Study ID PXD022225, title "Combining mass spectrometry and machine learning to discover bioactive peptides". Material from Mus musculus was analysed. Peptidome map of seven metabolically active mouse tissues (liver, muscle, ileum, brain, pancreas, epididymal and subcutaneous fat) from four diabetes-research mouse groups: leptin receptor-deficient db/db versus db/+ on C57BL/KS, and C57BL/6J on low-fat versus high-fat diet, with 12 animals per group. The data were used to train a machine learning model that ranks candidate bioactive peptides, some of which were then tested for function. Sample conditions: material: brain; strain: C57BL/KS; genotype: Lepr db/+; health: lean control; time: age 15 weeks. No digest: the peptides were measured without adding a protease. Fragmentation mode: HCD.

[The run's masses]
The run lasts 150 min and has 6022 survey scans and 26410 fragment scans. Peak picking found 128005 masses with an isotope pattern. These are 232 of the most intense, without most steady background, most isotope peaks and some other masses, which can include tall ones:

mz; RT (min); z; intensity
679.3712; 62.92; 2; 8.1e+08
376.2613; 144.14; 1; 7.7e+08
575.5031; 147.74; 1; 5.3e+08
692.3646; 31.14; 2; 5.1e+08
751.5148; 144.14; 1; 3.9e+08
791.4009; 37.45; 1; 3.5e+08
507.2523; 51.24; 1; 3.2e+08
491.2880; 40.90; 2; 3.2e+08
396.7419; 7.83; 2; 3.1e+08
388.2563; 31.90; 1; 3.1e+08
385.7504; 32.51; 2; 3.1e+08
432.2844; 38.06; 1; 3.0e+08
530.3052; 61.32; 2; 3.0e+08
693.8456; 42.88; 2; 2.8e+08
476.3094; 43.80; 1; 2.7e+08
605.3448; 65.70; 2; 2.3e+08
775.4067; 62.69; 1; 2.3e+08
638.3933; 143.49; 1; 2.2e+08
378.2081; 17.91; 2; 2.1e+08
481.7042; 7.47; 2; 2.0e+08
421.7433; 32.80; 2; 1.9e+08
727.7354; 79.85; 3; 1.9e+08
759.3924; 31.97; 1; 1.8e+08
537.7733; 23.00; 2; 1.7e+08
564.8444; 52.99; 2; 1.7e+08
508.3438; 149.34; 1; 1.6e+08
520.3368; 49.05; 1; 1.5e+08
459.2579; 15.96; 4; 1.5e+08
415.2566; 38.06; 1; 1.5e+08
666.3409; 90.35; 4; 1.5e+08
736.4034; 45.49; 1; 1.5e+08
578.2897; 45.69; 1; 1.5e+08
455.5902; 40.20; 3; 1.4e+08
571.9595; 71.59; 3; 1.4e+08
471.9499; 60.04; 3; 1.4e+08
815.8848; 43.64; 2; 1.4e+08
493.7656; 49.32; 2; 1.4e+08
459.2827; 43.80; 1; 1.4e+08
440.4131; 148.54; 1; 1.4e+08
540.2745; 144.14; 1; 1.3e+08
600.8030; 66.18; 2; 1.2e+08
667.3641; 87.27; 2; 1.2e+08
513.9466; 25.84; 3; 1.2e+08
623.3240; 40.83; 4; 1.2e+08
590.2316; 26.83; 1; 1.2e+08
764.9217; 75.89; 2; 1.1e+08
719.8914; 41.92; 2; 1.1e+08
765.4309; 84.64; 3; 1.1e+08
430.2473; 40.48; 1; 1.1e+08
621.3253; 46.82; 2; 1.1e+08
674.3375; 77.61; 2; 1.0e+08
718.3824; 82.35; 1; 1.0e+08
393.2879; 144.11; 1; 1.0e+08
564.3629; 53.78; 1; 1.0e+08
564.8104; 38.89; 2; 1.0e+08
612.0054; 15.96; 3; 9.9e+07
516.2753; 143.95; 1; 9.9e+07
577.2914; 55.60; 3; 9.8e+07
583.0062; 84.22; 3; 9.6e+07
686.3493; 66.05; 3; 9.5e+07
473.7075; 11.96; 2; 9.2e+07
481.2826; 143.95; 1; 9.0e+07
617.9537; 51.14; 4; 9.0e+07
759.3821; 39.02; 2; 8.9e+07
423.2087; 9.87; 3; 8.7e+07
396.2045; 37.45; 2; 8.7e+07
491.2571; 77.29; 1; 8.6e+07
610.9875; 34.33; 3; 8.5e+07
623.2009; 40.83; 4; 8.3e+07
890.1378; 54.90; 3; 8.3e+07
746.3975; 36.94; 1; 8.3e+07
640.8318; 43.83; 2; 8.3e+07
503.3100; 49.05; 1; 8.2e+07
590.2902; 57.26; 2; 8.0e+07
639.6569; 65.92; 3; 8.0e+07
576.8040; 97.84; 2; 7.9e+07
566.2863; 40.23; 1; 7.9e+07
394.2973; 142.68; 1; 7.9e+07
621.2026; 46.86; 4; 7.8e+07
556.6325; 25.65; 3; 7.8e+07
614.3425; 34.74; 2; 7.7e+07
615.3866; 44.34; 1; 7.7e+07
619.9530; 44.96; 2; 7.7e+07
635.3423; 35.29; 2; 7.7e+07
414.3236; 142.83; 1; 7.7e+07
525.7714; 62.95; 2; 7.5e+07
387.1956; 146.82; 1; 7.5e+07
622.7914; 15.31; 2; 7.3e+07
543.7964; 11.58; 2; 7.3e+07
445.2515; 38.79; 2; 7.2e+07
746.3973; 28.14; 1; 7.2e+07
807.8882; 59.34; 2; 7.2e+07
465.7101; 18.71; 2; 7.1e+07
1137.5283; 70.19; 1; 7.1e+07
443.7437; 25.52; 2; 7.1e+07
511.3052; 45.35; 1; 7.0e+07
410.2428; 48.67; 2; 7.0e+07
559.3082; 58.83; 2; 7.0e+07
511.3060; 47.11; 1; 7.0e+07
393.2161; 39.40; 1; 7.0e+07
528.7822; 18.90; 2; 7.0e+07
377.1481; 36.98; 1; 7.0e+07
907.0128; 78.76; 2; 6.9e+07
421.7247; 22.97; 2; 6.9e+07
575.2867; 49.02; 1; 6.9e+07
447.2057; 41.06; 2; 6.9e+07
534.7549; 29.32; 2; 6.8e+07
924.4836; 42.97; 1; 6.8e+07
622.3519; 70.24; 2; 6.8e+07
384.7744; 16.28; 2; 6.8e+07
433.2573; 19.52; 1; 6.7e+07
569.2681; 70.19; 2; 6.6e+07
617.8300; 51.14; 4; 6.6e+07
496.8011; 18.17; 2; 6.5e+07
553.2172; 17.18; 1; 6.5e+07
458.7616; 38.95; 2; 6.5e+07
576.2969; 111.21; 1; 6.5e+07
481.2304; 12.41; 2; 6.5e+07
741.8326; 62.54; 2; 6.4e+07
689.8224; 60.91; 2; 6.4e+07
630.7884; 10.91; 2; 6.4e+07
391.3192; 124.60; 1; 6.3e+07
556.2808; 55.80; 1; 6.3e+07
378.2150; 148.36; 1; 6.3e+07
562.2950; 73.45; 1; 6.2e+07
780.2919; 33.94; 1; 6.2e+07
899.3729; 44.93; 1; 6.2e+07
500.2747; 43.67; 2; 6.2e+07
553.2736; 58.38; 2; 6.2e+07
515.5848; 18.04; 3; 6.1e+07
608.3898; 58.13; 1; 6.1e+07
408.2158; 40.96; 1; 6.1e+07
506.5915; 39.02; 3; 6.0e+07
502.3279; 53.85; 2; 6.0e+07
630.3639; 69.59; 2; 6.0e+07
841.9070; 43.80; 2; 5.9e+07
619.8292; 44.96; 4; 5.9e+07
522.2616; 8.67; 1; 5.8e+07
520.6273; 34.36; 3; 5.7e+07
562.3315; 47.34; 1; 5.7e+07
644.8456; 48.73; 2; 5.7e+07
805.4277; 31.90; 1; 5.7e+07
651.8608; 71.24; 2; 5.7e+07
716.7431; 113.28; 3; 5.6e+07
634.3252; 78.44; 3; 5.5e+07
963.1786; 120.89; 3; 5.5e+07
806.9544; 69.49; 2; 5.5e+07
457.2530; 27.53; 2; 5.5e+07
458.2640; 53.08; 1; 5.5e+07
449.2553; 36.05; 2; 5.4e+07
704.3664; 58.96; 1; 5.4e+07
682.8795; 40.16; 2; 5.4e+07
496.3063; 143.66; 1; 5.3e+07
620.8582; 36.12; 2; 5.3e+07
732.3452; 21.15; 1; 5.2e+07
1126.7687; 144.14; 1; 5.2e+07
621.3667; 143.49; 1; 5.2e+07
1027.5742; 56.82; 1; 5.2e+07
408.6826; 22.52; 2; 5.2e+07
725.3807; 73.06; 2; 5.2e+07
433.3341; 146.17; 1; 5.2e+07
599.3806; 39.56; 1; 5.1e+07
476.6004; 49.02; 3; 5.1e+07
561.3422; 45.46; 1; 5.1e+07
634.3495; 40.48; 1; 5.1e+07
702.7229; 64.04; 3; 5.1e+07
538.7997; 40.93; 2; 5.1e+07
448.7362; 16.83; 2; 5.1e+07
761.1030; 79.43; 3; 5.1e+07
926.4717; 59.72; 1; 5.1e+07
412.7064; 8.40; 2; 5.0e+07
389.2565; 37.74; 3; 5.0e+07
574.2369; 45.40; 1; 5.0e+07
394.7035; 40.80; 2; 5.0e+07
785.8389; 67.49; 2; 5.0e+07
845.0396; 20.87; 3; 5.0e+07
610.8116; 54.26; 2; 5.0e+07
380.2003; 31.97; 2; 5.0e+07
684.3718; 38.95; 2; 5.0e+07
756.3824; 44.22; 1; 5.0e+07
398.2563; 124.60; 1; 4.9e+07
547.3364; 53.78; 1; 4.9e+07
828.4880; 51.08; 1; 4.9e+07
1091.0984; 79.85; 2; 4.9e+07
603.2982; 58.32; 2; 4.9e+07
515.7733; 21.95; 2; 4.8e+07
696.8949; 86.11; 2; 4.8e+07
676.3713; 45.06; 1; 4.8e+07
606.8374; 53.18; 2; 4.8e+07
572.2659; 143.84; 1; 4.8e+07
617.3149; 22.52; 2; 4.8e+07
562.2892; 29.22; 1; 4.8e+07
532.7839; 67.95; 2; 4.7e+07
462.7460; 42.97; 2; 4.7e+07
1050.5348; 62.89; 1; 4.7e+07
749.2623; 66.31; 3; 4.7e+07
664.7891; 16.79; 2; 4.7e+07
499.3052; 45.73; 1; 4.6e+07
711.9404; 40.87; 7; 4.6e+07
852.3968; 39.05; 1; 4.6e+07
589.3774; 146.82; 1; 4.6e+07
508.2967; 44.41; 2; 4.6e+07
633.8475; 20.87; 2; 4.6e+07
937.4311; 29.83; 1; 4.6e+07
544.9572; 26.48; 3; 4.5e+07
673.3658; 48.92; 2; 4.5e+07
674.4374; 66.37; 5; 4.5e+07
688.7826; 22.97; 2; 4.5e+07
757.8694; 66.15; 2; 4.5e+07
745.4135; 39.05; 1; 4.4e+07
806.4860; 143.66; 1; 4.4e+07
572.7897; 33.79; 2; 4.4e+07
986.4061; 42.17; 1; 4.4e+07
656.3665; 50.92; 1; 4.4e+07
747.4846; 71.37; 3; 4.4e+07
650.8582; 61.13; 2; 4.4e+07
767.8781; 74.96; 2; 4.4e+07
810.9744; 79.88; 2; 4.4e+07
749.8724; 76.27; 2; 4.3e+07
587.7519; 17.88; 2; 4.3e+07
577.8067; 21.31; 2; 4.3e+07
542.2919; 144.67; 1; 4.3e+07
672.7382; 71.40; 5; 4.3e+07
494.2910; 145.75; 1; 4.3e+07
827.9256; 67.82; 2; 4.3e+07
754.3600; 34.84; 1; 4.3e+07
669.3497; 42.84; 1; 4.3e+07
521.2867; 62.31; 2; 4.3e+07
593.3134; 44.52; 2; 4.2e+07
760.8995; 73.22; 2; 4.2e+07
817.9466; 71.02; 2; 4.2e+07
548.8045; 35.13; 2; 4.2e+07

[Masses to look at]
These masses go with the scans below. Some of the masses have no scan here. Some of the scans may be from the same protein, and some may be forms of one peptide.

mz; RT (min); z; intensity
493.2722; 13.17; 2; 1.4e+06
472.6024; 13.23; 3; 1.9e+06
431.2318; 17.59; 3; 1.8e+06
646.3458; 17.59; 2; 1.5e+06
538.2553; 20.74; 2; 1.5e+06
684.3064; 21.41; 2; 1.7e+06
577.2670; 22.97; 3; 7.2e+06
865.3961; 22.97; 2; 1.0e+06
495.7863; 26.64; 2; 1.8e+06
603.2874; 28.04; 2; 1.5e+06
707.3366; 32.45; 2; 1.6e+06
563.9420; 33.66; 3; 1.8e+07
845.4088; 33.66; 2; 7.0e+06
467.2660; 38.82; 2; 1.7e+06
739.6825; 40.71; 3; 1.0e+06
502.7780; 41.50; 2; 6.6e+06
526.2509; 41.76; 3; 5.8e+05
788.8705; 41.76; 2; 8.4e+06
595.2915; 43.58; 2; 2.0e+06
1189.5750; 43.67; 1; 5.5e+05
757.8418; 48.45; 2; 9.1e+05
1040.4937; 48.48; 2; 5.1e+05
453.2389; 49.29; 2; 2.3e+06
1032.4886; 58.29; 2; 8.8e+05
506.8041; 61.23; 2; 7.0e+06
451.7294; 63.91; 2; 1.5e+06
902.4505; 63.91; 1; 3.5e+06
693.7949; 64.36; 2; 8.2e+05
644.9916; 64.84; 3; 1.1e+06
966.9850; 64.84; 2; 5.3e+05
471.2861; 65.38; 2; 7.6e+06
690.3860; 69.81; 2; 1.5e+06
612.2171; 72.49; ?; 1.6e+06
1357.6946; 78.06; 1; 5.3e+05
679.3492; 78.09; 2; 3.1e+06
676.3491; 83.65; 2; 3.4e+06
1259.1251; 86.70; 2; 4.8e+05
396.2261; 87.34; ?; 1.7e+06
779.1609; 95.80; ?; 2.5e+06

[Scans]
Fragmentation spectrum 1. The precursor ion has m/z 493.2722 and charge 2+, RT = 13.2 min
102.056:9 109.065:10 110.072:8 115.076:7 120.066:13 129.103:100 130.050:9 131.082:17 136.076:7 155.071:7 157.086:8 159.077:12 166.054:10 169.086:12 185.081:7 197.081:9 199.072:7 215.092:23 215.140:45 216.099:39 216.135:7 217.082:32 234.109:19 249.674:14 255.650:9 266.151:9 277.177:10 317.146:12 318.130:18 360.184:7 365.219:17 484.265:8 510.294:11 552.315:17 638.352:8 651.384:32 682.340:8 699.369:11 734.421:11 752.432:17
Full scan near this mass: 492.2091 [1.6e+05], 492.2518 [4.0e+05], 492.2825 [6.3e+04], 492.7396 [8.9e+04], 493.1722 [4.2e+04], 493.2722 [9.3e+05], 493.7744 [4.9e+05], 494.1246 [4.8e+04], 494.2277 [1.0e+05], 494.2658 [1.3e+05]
Rank 1: SAKPPAVTNT [0.99]
Protein: MAPK-interacting and spindle-stabilizing protein-like (Mapk1ip1l, Q8BH93)
Interpreted peaks: 216.099 = y(2)-H2O | 217.082 = y(2)-NH3 | 651.384 = b(7) | 234.109 = y(2) | 318.130 = y(3)-NH3 | 752.432 = b(8) | 365.219 = internal-PPAV | 552.315 = b(6) | 131.082 = a(2) | 120.066 = y(1) | 317.146 = y(3)-H2O | 159.077 = b(2) | 699.369 = y(7) | 734.421 = b(8)-H2O | 102.056 = y(1)-H2O | 266.151 = internal-PPA | 484.265 = precursor-H2O++ | 682.340 = y(7)-NH3

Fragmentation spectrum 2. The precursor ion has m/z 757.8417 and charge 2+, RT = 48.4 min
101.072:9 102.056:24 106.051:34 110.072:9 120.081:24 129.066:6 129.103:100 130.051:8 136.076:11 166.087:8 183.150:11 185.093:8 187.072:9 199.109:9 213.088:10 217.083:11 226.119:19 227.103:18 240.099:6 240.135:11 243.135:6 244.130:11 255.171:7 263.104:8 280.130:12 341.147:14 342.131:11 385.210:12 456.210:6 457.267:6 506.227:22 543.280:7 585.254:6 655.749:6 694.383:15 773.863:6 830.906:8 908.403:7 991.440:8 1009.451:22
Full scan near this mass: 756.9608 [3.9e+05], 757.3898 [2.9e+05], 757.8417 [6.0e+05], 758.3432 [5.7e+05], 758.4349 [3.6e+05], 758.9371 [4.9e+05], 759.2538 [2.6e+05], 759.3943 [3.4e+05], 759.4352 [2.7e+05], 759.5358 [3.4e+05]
Rank 1: KDYTGEDVTPENF [0.90]
Protein: Legumain (Lgmn, O89017)
Interpreted peaks: 120.081 = immonium F | 102.056 = immonium E | 506.227 = y(4) | 1009.451 = b(9) | 226.119 = b(2)-H2O | 227.103 = b(2)-NH3 | 341.147 = internal-PEN | 280.130 = y(2) | 136.076 = immonium Y | 244.130 = b(2) | 263.104 = y(2)-NH3 | 991.440 = b(9)-H2O | 166.087 = y(1) | 908.403 = b(8)

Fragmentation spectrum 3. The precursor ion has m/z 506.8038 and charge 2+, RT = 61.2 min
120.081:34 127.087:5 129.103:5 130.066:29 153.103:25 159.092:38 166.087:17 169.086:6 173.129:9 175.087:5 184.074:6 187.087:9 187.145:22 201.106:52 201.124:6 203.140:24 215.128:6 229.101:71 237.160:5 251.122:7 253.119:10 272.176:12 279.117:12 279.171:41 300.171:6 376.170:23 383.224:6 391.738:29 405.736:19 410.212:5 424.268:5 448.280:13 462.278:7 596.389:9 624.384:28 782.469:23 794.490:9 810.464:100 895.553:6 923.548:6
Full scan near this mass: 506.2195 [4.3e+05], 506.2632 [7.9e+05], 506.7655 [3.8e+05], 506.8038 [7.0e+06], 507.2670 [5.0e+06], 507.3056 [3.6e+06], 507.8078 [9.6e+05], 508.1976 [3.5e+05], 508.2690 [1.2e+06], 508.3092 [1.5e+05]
Rank 1: GPLRTVWIA [0.95]
Protein: Serine/arginine-rich splicing factor 7 (Srsf7, Q8BL97)
Interpreted peaks: 810.464 = b(7) | 159.092 = immonium W | 624.384 = b(6) | 203.140 = y(2) | 782.469 = a(7) | 405.736 = b(7)++ | 596.389 = a(6) | 462.278 = b(8)++ | 923.548 = b(8) | 895.553 = a(8) | 424.268 = b(4) | 127.087 = a(2)

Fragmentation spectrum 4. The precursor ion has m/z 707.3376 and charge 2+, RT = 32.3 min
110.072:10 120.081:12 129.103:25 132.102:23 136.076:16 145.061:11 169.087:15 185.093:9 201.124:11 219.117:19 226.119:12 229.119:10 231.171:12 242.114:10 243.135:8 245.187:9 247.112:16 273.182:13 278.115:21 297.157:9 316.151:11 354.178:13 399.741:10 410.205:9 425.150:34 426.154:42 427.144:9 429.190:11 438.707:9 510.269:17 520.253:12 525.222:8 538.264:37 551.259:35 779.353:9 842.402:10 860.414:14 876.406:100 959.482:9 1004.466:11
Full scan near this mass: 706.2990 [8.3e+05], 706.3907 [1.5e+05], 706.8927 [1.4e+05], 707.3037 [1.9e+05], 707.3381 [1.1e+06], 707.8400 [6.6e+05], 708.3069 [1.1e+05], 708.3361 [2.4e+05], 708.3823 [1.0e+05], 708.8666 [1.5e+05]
Rank 1: PSGPAGAPPMPGGPHS [0.90]
Protein: MAPK-interacting and spindle-stabilizing protein-like (Mapk1ip1l, Q8BH93)
Interpreted peaks: 876.406 = y(9) | 538.264 = b(7) | 551.259 = y(6) | 510.269 = a(7) | 520.253 = b(7)-H2O | 226.119 = internal-GPA | 1004.466 = y(11) | 110.072 = immonium H | 242.114 = b(3) | 438.707 = y(9)++ | 185.093 = b(2) | 297.157 = internal-PAGA | 779.353 = y(8) | 410.205 = b(5)

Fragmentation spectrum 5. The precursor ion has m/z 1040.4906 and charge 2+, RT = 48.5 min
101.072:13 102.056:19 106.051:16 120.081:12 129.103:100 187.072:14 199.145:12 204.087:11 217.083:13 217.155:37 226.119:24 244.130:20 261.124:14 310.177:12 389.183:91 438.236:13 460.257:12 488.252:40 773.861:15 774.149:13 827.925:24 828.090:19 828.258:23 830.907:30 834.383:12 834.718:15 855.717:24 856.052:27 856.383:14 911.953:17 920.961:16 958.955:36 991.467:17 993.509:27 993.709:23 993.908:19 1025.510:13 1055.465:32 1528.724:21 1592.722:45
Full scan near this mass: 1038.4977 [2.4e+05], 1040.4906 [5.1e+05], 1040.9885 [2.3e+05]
Rank 1: PYQVPSGPAGAPPM[Oxidation]PGGPHSY [0.60]
Protein: MAPK-interacting and spindle-stabilizing protein-like (Mapk1ip1l, Q8BH93), if the peptide is right
Interpreted peaks: 389.183 = b(3) | 1592.722 = y(17) | 488.252 = b(4) | 1055.465 = y(10) | 226.119 = internal-GPA | 1528.724 = y(17)-CH4SO | 991.467 = y(10)-CH4SO | 261.124 = b(2) | 101.072 = immonium Q | 1025.510 = b(11) | 460.257 = a(4)

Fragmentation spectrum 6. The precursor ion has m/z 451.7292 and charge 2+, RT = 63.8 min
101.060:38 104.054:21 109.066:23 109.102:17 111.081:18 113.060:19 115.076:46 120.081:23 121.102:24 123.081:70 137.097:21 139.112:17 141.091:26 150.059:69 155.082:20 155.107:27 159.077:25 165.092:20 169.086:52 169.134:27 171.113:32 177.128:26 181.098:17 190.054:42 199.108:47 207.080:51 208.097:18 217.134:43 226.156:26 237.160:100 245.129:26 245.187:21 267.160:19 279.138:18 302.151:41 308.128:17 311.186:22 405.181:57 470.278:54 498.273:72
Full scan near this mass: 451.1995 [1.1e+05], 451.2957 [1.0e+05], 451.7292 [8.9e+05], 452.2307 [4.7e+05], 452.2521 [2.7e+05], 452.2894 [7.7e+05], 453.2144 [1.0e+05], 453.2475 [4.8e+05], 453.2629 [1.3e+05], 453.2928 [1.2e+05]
Rank 1: PFGPVPTGM [0.99]
Protein: MAPK-interacting and spindle-stabilizing protein-like (Mapk1ip1l, Q8BH93)
Interpreted peaks: 498.273 = b(5) | 150.059 = y(1) | 405.181 = y(4) | 470.278 = a(5) | 207.080 = y(2) | 217.134 = a(2) | 302.151 = b(3) | 245.129 = b(2) | 120.081 = immonium F | 104.054 = immonium M | 308.128 = y(3)

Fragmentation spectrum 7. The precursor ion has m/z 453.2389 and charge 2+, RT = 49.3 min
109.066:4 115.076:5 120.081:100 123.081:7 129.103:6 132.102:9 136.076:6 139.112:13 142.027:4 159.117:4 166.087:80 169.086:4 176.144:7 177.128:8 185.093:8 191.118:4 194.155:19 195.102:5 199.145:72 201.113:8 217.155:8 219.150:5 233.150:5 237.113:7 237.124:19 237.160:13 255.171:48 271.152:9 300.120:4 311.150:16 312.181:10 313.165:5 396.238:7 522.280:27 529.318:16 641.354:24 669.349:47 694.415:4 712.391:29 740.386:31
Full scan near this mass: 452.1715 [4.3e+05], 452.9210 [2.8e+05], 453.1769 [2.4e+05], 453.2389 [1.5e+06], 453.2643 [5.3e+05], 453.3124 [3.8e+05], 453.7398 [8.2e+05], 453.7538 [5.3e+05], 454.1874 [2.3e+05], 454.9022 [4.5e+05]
Rank 1: RNPPGFAF [0.98]
Protein: Serine/arginine-rich splicing factor 7 (Srsf7, Q8BL97) (or a close relative)
Interpreted peaks: 120.081 = immonium F | 166.087 = y(1) | 669.349 = b(6) | 740.386 = b(7) | 712.391 = a(7) | 522.280 = b(5) | 641.354 = a(6) | 237.124 = y(2) | 271.152 = b(2)

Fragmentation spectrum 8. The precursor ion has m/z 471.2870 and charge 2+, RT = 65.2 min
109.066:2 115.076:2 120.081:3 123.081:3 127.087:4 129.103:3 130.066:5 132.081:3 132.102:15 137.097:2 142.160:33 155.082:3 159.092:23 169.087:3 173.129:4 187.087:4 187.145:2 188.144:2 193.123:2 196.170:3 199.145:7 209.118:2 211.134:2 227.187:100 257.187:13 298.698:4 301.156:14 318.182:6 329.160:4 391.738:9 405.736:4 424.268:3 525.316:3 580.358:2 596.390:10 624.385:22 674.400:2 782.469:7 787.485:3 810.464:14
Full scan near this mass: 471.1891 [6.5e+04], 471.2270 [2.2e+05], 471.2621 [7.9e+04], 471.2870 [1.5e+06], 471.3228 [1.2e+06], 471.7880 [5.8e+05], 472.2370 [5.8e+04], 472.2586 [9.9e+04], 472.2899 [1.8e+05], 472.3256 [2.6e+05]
Relative to scan 3, this peptide measures about 71.03 Da lighter. Shared peaks include scan 3's b(4), b(6), b(7) and b(7)++. Moved by the same mass: scan 3's y(2) to 132.102 (y(1) here).
Rank 1: GPLRTVWI [0.99]
Protein: Serine/arginine-rich splicing factor 7 (Srsf7, Q8BL97)
Interpreted peaks: 159.092 = immonium W | 624.385 = b(6) | 132.102 = y(1) | 810.464 = b(7) | 596.390 = a(6) | 782.469 = a(7) | 318.182 = y(2) | 405.736 = b(7)++ | 127.087 = a(2) | 525.316 = b(5) | 424.268 = b(4) | 155.082 = b(2) | 787.485 = y(6) | 674.400 = y(5)

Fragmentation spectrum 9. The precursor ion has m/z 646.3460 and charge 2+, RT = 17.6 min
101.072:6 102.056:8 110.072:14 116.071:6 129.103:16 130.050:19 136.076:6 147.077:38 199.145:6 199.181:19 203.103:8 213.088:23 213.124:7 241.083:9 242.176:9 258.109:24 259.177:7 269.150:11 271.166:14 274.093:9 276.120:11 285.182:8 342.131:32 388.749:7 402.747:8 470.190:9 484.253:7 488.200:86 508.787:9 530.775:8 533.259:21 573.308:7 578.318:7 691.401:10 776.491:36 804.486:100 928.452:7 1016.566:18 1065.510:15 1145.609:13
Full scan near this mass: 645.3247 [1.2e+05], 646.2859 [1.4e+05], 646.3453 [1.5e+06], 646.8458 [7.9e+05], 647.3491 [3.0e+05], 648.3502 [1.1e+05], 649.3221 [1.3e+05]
Rank 1: IIHRNGIPDEQ [0.99]
Protein: Legumain (Lgmn, O89017)
Interpreted peaks: 804.486 = b(7) | 488.200 = y(4) | 147.077 = y(1) | 776.491 = a(7) | 342.131 = internal-PDE | 258.109 = y(2)-H2O | 213.088 = internal-PD | 533.259 = y(9)++ | 199.181 = a(2) | 130.050 = y(1)-NH3 | 1016.566 = b(9) | 1065.510 = y(9) | 110.072 = immonium H | 1145.609 = b(10) | 276.120 = y(2) | 691.401 = b(6) | 508.787 = b(9)++ | 470.190 = y(4)-H2O | 102.056 = immonium E | 402.747 = b(7)++ | 928.452 = y(8) | 573.308 = b(10)++ | 101.072 = immonium Q

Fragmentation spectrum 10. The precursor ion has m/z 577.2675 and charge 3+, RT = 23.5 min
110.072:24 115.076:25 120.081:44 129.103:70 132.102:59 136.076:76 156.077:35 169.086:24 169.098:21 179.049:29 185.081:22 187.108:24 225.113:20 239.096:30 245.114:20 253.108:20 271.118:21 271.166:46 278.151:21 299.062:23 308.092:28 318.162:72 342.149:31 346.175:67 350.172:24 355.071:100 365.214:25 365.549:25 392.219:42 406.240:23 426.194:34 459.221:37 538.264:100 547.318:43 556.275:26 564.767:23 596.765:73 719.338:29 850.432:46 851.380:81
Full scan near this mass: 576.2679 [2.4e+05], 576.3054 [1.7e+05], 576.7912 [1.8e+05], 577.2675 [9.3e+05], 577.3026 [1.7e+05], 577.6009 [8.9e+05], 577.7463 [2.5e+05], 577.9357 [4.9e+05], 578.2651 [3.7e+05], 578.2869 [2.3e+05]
Rank 1: PSGPAGAPPM[Oxidation]PGGPHSYH [0.60]
Protein: MAPK-interacting and spindle-stabilizing protein-like (Mapk1ip1l, Q8BH93), if the peptide is right
Interpreted peaks: 538.264 = b(7) | 851.380 = y(8) | 136.076 = immonium Y | 596.765 = y(11)++ | 156.077 = y(1) | 426.194 = y(8)++ | 342.149 = internal-PPM[Oxidation] | 110.072 = immonium H | 564.767 = y(11)-CH4SO++

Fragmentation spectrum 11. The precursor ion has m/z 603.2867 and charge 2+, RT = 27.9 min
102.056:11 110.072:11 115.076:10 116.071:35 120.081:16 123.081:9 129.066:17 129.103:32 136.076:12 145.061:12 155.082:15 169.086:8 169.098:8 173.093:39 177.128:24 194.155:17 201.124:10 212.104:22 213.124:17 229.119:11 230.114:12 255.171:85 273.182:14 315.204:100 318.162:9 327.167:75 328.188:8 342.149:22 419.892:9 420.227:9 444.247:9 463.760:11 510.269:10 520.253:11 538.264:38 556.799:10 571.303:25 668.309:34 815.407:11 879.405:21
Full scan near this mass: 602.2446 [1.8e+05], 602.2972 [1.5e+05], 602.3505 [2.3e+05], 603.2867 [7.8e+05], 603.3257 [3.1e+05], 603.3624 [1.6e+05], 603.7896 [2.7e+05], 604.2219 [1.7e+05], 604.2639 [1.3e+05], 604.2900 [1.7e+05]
Rank 1: PSGPAGAPPM[Oxidation]PGGP [0.90]
Protein: MAPK-interacting and spindle-stabilizing protein-like (Mapk1ip1l, Q8BH93)
Interpreted peaks: 327.167 = y(4) | 173.093 = y(2) | 538.264 = b(7) | 116.071 = y(1) | 668.309 = y(7) | 212.104 = y(3)-H2O | 342.149 = internal-PPM[Oxidation] | 879.405 = b(10) | 155.082 = y(2)-H2O | 230.114 = y(3) | 815.407 = b(10)-CH4SO | 520.253 = b(7)-H2O | 510.269 = a(7)

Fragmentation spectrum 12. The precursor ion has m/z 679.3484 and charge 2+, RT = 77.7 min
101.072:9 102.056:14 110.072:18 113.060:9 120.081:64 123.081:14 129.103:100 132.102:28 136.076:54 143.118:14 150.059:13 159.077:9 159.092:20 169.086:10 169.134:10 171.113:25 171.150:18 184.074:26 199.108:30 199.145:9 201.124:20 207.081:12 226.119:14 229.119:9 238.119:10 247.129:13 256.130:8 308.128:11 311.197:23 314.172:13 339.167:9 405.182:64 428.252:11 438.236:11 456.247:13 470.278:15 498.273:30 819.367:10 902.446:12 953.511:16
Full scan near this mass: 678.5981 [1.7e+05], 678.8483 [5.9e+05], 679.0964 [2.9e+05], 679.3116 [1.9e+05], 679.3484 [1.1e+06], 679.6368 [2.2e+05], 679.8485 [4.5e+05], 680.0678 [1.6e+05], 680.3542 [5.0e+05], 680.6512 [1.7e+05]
Against scan 6, the neutral mass is about 455.24 Da heavier. Recurring here: scan 6's y(1), y(2), y(3) and y(4). Shifted by that mass: that scan's b(5) to 953.511 (b(10) here).
Rank 1: APSTVPFGPVPTGM [0.90]
Protein: MAPK-interacting and spindle-stabilizing protein-like (Mapk1ip1l, Q8BH93)
Interpreted peaks: 120.081 = immonium F | 405.182 = y(4) | 498.273 = internal-PFGPV | 953.511 = b(10) | 150.059 = y(1) | 456.247 = b(5) | 902.446 = y(9) | 207.081 = y(2) | 308.128 = y(3) | 438.236 = b(5)-H2O | 428.252 = a(5) | 238.119 = b(3)-H2O | 339.167 = b(4)-H2O | 256.130 = b(3)

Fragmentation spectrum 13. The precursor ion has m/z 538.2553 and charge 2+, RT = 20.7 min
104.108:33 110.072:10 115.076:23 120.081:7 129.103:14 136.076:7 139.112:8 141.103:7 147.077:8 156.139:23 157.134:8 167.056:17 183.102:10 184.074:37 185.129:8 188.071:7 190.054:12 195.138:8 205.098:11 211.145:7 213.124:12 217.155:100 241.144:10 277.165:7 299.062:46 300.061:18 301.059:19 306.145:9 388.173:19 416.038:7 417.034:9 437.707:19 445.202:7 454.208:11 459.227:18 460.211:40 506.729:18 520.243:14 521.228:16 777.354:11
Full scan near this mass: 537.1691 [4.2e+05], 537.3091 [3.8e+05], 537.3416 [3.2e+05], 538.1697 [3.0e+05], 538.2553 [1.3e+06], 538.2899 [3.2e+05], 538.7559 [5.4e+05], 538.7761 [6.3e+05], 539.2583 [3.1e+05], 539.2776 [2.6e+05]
Rank 1: APHTPHETW [0.90]
Protein: Cold shock domain-containing protein C2 (Csdc2, Q91YQ3)
Interpreted peaks: 205.098 = y(1) | 454.208 = y(7)++ | 110.072 = immonium H | 306.145 = y(2) | 445.202 = y(7)-H2O++ | 141.103 = a(2)

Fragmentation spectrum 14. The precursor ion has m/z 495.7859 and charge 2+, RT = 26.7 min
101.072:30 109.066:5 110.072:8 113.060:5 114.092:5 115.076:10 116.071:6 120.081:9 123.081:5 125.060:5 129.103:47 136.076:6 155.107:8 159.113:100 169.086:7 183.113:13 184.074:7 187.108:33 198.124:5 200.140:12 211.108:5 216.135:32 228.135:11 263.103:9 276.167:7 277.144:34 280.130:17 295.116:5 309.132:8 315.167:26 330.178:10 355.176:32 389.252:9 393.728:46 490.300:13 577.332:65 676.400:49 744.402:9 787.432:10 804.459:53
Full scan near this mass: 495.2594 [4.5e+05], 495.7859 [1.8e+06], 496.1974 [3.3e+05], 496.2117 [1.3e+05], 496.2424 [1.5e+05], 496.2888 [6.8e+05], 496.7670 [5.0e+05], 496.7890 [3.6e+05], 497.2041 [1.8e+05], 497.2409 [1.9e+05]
Rank 1: SVQVSTLRT [0.99]
Protein: Actin-related protein 2/3 complex subunit 1A (Arpc1a, Q9R0Q6)
Interpreted peaks: 159.113 = a(2) | 577.332 = y(5) | 804.459 = y(7) | 676.400 = y(6) | 393.728 = y(7)-H2O++ | 187.108 = b(2) | 101.072 = immonium Q | 315.167 = b(3) | 490.300 = y(4) | 200.140 = internal-VQ-CO | 228.135 = internal-VQ | 787.432 = y(7)-NH3 | 389.252 = y(3) | 276.167 = y(2)

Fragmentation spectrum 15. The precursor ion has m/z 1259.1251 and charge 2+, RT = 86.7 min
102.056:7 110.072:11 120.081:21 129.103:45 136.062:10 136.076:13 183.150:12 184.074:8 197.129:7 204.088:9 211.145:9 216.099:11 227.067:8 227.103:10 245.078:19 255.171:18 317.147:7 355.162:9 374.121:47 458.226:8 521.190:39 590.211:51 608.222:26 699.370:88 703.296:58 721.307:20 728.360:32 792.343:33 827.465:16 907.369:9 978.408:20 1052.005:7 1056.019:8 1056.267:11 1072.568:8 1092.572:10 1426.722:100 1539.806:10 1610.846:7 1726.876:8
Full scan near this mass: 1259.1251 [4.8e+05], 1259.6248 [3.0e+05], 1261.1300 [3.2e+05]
Rank 1: [Acetyl]-SDEFSLADALPEQSSAKPPAVTNT [0.90]
Protein: MAPK-interacting and spindle-stabilizing protein-like (Mapk1ip1l, Q8BH93)
Interpreted peaks: 1426.722 = y(14) | 699.370 = y(7) | 703.296 = b(6)-H2O | 590.211 = b(5)-H2O | 374.121 = b(3) | 521.190 = b(4) | 792.343 = b(7) | 608.222 = b(5) | 120.081 = immonium F | 721.307 = b(6) | 978.408 = b(9) | 245.078 = b(2) | 827.465 = y(8) | 183.150 = internal-LP-CO | 216.099 = y(2)-H2O | 1539.806 = y(15) | 227.103 = internal-PE | 211.145 = internal-LP | 907.369 = b(8) | 355.162 = internal-PEQ | 1072.568 = y(11) | 227.067 = b(2)-H2O | 102.056 = a(1) | 317.147 = y(3)-H2O | 1610.846 = y(16)

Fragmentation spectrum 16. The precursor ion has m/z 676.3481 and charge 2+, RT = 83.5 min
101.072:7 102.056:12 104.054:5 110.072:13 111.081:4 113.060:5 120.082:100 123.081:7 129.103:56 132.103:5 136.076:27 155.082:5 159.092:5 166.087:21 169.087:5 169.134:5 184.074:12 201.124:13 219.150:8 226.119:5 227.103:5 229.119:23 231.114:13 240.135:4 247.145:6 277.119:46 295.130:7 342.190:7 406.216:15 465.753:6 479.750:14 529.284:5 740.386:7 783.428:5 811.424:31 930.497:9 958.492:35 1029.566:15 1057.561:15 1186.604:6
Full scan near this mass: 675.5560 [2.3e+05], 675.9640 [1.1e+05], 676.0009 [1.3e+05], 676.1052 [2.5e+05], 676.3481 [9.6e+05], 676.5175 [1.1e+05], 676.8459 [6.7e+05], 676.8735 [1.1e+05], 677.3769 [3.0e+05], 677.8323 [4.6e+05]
Rank 1: ARNPPGFAFVEF [0.99]
Protein: Serine/arginine-rich splicing factor 7 (Srsf7, Q8BL97) (or a close relative)
Interpreted peaks: 120.082 = immonium F | 277.119 = y(2)-H2O | 958.492 = b(9) | 811.424 = b(8) | 229.119 = internal-VE | 166.087 = y(1) | 1029.566 = a(10) | 1057.561 = b(10) | 406.216 = b(8)++ | 479.750 = b(9)++ | 201.124 = internal-VE-CO | 102.056 = immonium E | 930.497 = a(9) | 219.150 = internal-FV-CO | 740.386 = b(7) | 342.190 = b(3) | 295.130 = y(2) | 1186.604 = b(11) | 247.145 = internal-FV | 783.428 = a(8) | 155.082 = internal-PG | 529.284 = b(10)++

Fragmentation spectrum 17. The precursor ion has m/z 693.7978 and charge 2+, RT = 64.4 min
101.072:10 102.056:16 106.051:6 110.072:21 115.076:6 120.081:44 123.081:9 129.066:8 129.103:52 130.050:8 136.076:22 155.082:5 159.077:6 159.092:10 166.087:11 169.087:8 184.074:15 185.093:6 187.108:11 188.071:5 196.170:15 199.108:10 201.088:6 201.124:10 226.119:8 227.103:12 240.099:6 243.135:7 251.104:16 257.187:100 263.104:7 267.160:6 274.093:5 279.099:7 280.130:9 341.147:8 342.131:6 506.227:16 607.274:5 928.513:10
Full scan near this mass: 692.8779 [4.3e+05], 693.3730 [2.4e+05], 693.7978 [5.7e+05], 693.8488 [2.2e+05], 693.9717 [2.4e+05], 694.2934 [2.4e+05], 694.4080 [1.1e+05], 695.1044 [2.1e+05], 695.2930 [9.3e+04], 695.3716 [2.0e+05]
Compared with scan 2, this peptide measures about 128.09 Da lighter. Recurring here: that scan's y(1), y(2) and y(4).
Rank 1: DYTGEDVTPENF [0.90]
Protein: Legumain (Lgmn, O89017)
Interpreted peaks: 120.081 = immonium F | 136.076 = immonium Y | 506.227 = y(4) | 102.056 = immonium E | 251.104 = a(2) | 166.087 = y(1) | 280.130 = y(2) | 341.147 = internal-PEN | 279.099 = b(2) | 263.104 = y(2)-NH3 | 607.274 = y(5)

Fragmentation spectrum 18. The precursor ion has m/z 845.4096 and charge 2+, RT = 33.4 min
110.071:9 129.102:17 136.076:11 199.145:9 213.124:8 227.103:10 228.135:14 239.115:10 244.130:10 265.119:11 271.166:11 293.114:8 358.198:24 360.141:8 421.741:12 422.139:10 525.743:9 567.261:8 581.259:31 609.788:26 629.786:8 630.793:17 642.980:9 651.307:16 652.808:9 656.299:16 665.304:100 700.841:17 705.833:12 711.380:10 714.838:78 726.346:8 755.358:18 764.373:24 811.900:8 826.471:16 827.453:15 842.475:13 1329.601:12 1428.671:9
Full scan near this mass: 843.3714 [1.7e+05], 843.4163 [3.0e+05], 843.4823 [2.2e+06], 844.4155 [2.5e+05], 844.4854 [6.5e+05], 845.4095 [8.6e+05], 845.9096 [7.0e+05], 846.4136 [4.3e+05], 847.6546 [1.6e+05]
Rank 1: APHTPHETWSGQVVGS [0.60]
Protein: Cold shock domain-containing protein C2 (Csdc2, Q91YQ3), if the peptide is right
Interpreted peaks: 665.304 = b(12)++ | 714.838 = b(13)++ | 764.373 = b(14)++ | 656.299 = b(12)-H2O++ | 228.135 = internal-QV | 705.833 = b(13)-H2O++ | 1329.601 = b(12) | 244.130 = y(3)-H2O | 239.115 = internal-HT | 110.071 = immonium H | 1428.671 = b(13) | 199.145 = internal-VV

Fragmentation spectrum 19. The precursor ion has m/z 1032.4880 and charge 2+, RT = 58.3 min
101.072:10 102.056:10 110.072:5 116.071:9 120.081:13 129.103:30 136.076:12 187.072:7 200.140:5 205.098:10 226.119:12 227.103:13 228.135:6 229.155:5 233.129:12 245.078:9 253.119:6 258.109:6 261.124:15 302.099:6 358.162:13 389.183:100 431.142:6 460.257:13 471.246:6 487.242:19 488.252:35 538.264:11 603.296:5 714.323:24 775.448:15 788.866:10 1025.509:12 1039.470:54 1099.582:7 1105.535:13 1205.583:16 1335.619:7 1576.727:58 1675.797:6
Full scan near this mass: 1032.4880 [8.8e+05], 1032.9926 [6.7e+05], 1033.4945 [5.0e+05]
Rank 1: PYQVPSGPAGAPPMPGGPHSY [0.90]
Protein: MAPK-interacting and spindle-stabilizing protein-like (Mapk1ip1l, Q8BH93)
Interpreted peaks: 389.183 = b(3) | 1576.727 = y(17) | 1039.470 = y(10) | 488.252 = b(4) | 714.323 = y(7) | 261.124 = b(2) | 460.257 = a(4) | 1105.535 = b(12)-NH3 | 233.129 = a(2) | 136.076 = immonium Y | 226.119 = internal-GPA | 1025.509 = b(11) | 788.866 = y(17)++ | 101.072 = immonium Q | 1335.619 = y(14) | 1675.797 = y(18) | 228.135 = internal-QV | 200.140 = internal-QV-CO | 110.072 = immonium H

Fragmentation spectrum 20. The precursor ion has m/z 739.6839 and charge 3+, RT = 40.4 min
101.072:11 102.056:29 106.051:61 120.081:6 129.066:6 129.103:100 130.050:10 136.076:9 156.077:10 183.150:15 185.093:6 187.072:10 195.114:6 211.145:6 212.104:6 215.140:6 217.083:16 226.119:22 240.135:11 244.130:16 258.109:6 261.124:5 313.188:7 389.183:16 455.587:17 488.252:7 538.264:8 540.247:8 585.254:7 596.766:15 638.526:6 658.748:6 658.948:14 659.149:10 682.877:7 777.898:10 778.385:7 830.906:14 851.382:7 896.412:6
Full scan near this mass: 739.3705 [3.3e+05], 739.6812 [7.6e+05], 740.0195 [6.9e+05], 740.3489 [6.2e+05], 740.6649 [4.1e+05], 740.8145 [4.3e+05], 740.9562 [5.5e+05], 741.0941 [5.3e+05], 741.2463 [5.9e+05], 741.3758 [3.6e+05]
Relative to scan 19, the neutral mass is about 153.07 Da heavier. The peaks in common include that scan's b(2), b(3) and b(4).
Rank 1: PYQVPSGPAGAPPM[Oxidation]PGGPHSYH [0.90]
Protein: MAPK-interacting and spindle-stabilizing protein-like (Mapk1ip1l, Q8BH93)
Interpreted peaks: 389.183 = b(3) | 596.766 = y(11)++ | 101.072 = immonium Q | 156.077 = y(1) | 136.076 = immonium Y | 851.382 = y(8) | 488.252 = b(4) | 261.124 = b(2)

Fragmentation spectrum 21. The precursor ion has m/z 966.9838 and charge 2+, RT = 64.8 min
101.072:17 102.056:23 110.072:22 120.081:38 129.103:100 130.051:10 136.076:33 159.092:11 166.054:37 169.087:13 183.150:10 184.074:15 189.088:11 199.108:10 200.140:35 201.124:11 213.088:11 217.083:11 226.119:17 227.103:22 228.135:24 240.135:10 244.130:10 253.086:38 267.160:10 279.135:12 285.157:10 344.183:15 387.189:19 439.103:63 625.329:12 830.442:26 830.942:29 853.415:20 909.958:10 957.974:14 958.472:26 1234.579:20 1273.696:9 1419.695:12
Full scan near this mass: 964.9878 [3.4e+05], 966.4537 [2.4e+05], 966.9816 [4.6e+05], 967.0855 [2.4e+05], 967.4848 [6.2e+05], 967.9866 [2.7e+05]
Rank 1: NLGTGAGKGELERAFSYY [0.90]
Protein: Serine/arginine-rich splicing factor 7 (Srsf7, Q8BL97)
Interpreted peaks: 120.081 = immonium F | 200.140 = a(2) | 136.076 = immonium Y | 958.472 = precursor-NH3++ | 228.135 = b(2) | 102.056 = immonium E | 1234.579 = y(10) | 853.415 = y(16)++ | 957.974 = precursor-H2O++ | 1419.695 = y(12) | 285.157 = b(3) | 909.958 = y(17)++

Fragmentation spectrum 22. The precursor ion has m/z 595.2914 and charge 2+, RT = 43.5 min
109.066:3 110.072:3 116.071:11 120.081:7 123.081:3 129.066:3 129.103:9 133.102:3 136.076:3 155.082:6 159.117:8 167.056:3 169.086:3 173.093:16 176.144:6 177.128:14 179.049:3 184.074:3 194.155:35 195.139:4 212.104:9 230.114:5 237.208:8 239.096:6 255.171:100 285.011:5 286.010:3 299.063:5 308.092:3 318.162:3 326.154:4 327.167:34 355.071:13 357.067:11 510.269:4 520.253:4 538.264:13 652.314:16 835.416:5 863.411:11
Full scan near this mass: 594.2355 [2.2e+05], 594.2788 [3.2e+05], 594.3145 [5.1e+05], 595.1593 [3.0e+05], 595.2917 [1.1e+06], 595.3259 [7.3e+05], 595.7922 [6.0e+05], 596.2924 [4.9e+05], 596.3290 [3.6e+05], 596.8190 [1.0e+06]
Against scan 11, this peptide measures about 15.99 Da lighter. Recurring here: scan 11's b(7), y(1), y(2), y(3) and y(4). Moved by the same mass: scan 11's b(10) to 863.411, y(7) to 652.314.
Rank 1: PSGPAGAPPMPGGP [0.90]
Protein: MAPK-interacting and spindle-stabilizing protein-like (Mapk1ip1l, Q8BH93)
Interpreted peaks: 327.167 = y(4) | 652.314 = y(7) | 173.093 = y(2) | 538.264 = b(7) | 863.411 = b(10) | 116.071 = y(1) | 212.104 = y(3)-H2O | 155.082 = y(2)-H2O | 835.416 = a(10) | 230.114 = y(3) | 520.253 = b(7)-H2O | 326.154 = internal-PPM | 510.269 = a(7)

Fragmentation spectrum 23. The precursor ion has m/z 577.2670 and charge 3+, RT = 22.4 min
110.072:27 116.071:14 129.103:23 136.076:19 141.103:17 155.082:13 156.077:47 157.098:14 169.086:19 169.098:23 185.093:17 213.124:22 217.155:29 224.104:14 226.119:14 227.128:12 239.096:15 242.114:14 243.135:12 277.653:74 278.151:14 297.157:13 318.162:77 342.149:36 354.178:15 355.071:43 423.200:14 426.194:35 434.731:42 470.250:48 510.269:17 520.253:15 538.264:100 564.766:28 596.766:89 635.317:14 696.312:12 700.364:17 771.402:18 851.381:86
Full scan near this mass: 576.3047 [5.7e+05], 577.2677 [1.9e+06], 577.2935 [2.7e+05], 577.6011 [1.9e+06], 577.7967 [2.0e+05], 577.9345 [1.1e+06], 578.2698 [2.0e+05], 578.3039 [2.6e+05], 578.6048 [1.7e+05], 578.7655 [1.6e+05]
Relative to scan 20, this peptide measures about 487.25 Da lighter. The peaks in common include scan 20's y(1), y(8) and y(11)++.
Rank 1: PSGPAGAPPM[Oxidation]PGGPHSYH [0.90]
Protein: MAPK-interacting and spindle-stabilizing protein-like (Mapk1ip1l, Q8BH93)
Interpreted peaks: 538.264 = b(7) | 596.766 = y(11)++ | 851.381 = y(8) | 156.077 = y(1) | 342.149 = internal-PPM[Oxidation] | 426.194 = y(8)++ | 564.766 = y(11)-CH4SO++ | 110.072 = immonium H | 169.098 = internal-PA | 136.076 = immonium Y | 141.103 = internal-PA-CO | 185.093 = b(2) | 510.269 = a(7) | 520.253 = b(7)-H2O | 226.119 = internal-GPA | 242.114 = b(3) | 224.104 = b(3)-H2O | 635.317 = b(8) | 157.098 = a(2) | 297.157 = internal-PAGA | 155.082 = internal-GP | 696.312 = y(14)++

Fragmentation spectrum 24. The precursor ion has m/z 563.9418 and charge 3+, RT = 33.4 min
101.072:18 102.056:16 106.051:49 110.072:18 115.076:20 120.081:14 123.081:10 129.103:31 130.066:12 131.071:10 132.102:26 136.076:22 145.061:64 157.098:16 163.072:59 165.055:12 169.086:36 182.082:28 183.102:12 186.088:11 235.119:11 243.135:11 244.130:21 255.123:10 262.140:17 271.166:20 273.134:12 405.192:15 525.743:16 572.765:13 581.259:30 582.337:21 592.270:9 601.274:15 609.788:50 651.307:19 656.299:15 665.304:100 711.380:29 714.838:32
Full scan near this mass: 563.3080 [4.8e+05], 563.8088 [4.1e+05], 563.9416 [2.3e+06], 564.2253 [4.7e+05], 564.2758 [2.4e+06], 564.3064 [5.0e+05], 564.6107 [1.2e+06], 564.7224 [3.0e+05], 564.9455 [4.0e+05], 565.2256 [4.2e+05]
Rank 1: APHTPHETWSGQVVGS [0.90]
Protein: Cold shock domain-containing protein C2 (Csdc2, Q91YQ3)
Interpreted peaks: 665.304 = b(12)++ | 145.061 = y(2)-H2O | 163.072 = y(2) | 106.051 = y(1) | 714.838 = b(13)++ | 129.103 = internal-VG-CO | 244.130 = y(3)-H2O | 101.072 = immonium Q | 110.072 = immonium H | 262.140 = y(3) | 157.098 = internal-VG | 102.056 = immonium E | 601.274 = b(11)++ | 656.299 = b(12)-H2O++ | 572.765 = b(10)++ | 235.119 = internal-PH | 186.088 = internal-GQ | 592.270 = b(11)-H2O++

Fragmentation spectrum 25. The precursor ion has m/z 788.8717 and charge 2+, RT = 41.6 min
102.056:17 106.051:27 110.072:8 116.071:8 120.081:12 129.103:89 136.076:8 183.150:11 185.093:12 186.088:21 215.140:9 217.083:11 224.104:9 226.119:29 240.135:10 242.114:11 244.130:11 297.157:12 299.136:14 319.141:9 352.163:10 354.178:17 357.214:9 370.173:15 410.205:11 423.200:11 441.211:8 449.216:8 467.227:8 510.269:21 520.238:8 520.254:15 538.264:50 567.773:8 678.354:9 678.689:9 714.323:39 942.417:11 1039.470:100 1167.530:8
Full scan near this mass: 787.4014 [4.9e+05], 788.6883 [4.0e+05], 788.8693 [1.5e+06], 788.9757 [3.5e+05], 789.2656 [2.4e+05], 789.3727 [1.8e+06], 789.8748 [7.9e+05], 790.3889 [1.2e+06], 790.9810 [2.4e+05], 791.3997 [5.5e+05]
Compared with scan 4, the neutral mass is about 163.07 Da heavier. The peaks in common include that scan's b(2), b(3), b(5) and b(7). Shifted by that mass, divided by the ion's charge: that scan's y(6) to 714.323 (y(7) here), y(8) to 942.417 (y(9) here), y(9) to 1039.470 (y(10) here), y(9)++ to 520.238 (y(10)++ here), y(11) to 1167.530 (y(12) here).
Rank 1: PSGPAGAPPMPGGPHSY [0.90]
Protein: MAPK-interacting and spindle-stabilizing protein-like (Mapk1ip1l, Q8BH93)
Interpreted peaks: 1039.470 = y(10) | 538.264 = b(7) | 714.323 = y(7) | 226.119 = internal-GPA | 510.269 = a(7) | 520.254 = b(7)-H2O | 185.093 = b(2) | 297.157 = internal-PAGA | 242.114 = b(3) | 410.205 = b(5) | 942.417 = y(9) | 224.104 = b(3)-H2O | 449.216 = b(6)-H2O | 520.238 = y(10)++ | 110.072 = immonium H | 1167.530 = y(12) | 467.227 = b(6) | 136.076 = immonium Y

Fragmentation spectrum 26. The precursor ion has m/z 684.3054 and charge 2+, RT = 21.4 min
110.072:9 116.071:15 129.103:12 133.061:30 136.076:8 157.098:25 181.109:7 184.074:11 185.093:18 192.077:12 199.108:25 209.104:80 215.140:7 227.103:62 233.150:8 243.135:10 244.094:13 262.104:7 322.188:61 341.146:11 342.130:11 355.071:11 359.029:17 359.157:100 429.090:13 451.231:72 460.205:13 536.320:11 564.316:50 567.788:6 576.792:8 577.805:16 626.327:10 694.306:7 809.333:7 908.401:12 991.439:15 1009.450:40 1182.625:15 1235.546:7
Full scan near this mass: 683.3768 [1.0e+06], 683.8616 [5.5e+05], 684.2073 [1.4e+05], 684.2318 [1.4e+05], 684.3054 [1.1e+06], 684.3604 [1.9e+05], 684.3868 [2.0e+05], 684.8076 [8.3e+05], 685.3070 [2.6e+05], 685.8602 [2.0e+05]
Relative to scan 2, this peptide measures about 147.07 Da lighter. Shared peaks include scan 2's b(8) and b(9). Shifted by that mass: that scan's y(2) to 133.061 (y(1) here), y(4) to 359.157 (y(3) here).
Rank 1: KDYTGEDVTPEN [0.99]
Protein: Legumain (Lgmn, O89017)
Interpreted peaks: 359.157 = y(3) | 227.103 = b(2)-NH3 | 1009.450 = b(9) | 133.061 = y(1) | 991.439 = b(9)-H2O | 460.205 = y(4) | 244.094 = y(2)-H2O | 908.401 = b(8) | 341.146 = y(3)-H2O | 342.130 = y(3)-NH3 | 136.076 = immonium Y | 1235.546 = b(11) | 809.333 = b(7) | 262.104 = y(2) | 694.306 = b(6)

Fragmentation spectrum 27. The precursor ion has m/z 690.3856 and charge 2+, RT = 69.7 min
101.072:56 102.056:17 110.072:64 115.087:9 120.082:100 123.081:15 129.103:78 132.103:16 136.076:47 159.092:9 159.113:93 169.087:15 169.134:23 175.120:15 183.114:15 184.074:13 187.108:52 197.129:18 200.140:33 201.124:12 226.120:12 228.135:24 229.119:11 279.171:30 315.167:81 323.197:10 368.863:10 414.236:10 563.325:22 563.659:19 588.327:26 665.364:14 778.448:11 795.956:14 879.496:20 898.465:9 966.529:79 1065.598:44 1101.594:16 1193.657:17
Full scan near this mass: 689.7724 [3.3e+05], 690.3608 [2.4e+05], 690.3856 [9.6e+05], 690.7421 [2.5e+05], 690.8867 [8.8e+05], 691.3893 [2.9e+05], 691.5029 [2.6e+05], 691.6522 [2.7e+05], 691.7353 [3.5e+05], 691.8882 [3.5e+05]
Compared with scan 14, this peptide measures about 389.20 Da heavier. The peaks in common include that scan's b(2) and b(3). Shifted by that mass: scan 14's y(2) to 665.364 (y(5) here), y(3) to 778.448 (y(6) here), y(4) to 879.496 (y(7) here), y(5) to 966.529 (y(8) here), y(6) to 1065.598 (y(9) here).
Rank 1: SVQVSTLRTEFL [0.99]
Protein: Actin-related protein 2/3 complex subunit 1A (Arpc1a, Q9R0Q6)
Interpreted peaks: 120.082 = immonium F | 159.113 = a(2) | 315.167 = b(3) | 966.529 = y(8) | 101.072 = immonium Q | 187.108 = b(2) | 1065.598 = y(9) | 200.140 = internal-VQ-CO | 279.171 = y(2) | 588.327 = y(10)-H2O++ | 228.135 = internal-VQ | 879.496 = y(7) | 1193.657 = y(10) | 102.056 = immonium E | 1101.594 = b(10) | 132.103 = y(1) | 665.364 = y(5) | 778.448 = y(6) | 414.236 = b(4)

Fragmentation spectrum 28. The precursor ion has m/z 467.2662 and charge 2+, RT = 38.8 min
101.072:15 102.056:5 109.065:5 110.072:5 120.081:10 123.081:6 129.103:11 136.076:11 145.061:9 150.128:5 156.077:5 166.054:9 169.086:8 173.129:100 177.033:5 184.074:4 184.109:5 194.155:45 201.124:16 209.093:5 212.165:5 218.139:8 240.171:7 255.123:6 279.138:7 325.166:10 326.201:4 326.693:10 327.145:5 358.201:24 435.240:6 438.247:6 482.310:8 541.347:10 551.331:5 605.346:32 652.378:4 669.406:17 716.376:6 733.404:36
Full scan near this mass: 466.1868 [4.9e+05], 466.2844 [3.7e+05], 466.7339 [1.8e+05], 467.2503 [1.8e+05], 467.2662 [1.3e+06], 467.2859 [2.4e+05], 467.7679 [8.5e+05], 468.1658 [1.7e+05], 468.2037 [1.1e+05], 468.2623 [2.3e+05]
Rank 1: SIQGLRIM[Oxidation] [0.95]
Protein: Actin-related protein 2/3 complex subunit 1A (Arpc1a, Q9R0Q6)
Interpreted peaks: 173.129 = a(2) | 733.404 = y(6) | 605.346 = y(5) | 669.406 = y(6)-CH4SO | 201.124 = b(2) | 101.072 = immonium Q | 541.347 = y(5)-CH4SO | 166.054 = y(1) | 279.138 = y(2) | 435.240 = y(3) | 716.376 = y(6)-NH3 | 102.056 = y(1)-CH4SO

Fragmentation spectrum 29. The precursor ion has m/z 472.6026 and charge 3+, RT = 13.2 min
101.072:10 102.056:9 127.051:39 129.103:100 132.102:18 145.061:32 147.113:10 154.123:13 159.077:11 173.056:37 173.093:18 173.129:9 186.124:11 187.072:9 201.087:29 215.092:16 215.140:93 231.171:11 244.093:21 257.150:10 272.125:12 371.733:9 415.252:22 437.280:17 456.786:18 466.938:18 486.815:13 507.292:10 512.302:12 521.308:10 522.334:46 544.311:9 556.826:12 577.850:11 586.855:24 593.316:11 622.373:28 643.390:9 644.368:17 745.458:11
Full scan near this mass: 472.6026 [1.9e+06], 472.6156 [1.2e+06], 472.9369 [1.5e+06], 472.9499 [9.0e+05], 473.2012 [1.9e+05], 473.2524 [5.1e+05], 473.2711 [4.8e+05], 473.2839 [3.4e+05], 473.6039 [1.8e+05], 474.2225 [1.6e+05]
Rank 1: GDAEAVKGKGSGKVL [0.99]
Protein: Legumain (Lgmn, O89017)
Interpreted peaks: 522.334 = y(11)++ | 173.056 = b(2) | 145.061 = a(2) | 622.373 = y(13)++ | 586.855 = y(12)++ | 415.252 = y(13)+++ | 244.093 = b(3) | 132.102 = y(1) | 437.280 = y(9)++ | 486.815 = y(10)++ | 272.125 = internal-AEA | 593.316 = b(13)++ | 745.458 = y(8) | 577.850 = y(12)-H2O++ | 231.171 = y(2) | 102.056 = immonium E

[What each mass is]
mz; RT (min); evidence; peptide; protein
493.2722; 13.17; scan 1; SAKPPAVTNT; Mapk1ip1l
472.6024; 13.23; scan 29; GDAEAVKGKGSGKVL; Lgmn
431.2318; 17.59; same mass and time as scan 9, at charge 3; IIHRNGIPDEQ; Lgmn
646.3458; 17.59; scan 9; IIHRNGIPDEQ; Lgmn
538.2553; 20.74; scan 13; APHTPHETW; Csdc2
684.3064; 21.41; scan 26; KDYTGEDVTPEN; Lgmn
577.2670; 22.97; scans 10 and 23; PSGPAGAPPM[Oxidation]PGGPHSYH; Mapk1ip1l
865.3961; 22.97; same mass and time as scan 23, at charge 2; PSGPAGAPPM[Oxidation]PGGPHSYH; Mapk1ip1l
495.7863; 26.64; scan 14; SVQVSTLRT; Arpc1a
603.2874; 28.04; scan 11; PSGPAGAPPM[Oxidation]PGGP; Mapk1ip1l
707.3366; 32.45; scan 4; PSGPAGAPPMPGGPHS; Mapk1ip1l
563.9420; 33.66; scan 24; APHTPHETWSGQVVGS; Csdc2
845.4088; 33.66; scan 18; APHTPHETWSGQVVGS (uncertain); Csdc2, if the peptide is right
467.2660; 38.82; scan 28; SIQGLRIM[Oxidation]; Arpc1a
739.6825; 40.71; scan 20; PYQVPSGPAGAPPM[Oxidation]PGGPHSYH; Mapk1ip1l
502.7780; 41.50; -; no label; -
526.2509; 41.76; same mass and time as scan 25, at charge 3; PSGPAGAPPMPGGPHSY; Mapk1ip1l
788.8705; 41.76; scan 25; PSGPAGAPPMPGGPHSY; Mapk1ip1l
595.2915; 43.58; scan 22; PSGPAGAPPMPGGP; Mapk1ip1l
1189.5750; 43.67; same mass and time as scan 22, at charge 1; PSGPAGAPPMPGGP; Mapk1ip1l
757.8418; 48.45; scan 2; KDYTGEDVTPENF; Lgmn
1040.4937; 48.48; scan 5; PYQVPSGPAGAPPM[Oxidation]PGGPHSY (uncertain); Mapk1ip1l, if the peptide is right
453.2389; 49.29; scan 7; RNPPGFAF; Srsf7 (or a close relative)
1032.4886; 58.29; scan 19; PYQVPSGPAGAPPMPGGPHSY; Mapk1ip1l
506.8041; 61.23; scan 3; GPLRTVWIA; Srsf7
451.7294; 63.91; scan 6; PFGPVPTGM; Mapk1ip1l
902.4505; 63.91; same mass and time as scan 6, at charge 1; PFGPVPTGM; Mapk1ip1l
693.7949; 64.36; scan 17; DYTGEDVTPENF; Lgmn
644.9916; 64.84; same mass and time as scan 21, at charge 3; NLGTGAGKGELERAFSYY; Srsf7
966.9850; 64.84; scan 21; NLGTGAGKGELERAFSYY; Srsf7
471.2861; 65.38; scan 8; GPLRTVWI; Srsf7
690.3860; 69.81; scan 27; SVQVSTLRTEFL; Arpc1a
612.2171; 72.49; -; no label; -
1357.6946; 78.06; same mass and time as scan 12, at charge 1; APSTVPFGPVPTGM; Mapk1ip1l
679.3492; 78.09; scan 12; APSTVPFGPVPTGM; Mapk1ip1l
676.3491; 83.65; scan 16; ARNPPGFAFVEF; Srsf7 (or a close relative)
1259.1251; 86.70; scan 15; [Acetyl]-SDEFSLADALPEQSSAKPPAVTNT; Mapk1ip1l
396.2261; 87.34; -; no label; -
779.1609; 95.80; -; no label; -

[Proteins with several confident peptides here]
- Scans 1, 4, 6, 11, 12, 15, 19, 20, 22, 23 and 25: 10 peptides of MAPK-interacting and spindle-stabilizing protein-like (Mapk1ip1l, Q8BH93). These scans cover residues 2-25, 59-72 and 221-242 of its 242 residues. Scans 5 and 10 may belong here too.
- Scans 2, 9, 17, 26 and 29: 5 peptides of Legumain (Lgmn, O89017). These scans cover residues 57-67, 103-115 and 121-135 of its 435 residues.
- Scans 3, 7, 8, 16 and 21: 5 peptides of Serine/arginine-rich splicing factor 7 (Srsf7, Q8BL97). These scans cover residues 46-83 of its 267 residues. 2 of the peptides could also come from a close relative.
- Scans 13 and 24: 2 peptides of Cold shock domain-containing protein C2 (Csdc2, Q91YQ3). These scans cover residues 139-154 of its 154 residues. Scan 18 may belong here too.
- Scans 14, 27 and 28: 3 peptides of Actin-related protein 2/3 complex subunit 1A (Arpc1a, Q9R0Q6). These scans cover residues 236-247 and 363-370 of its 370 residues.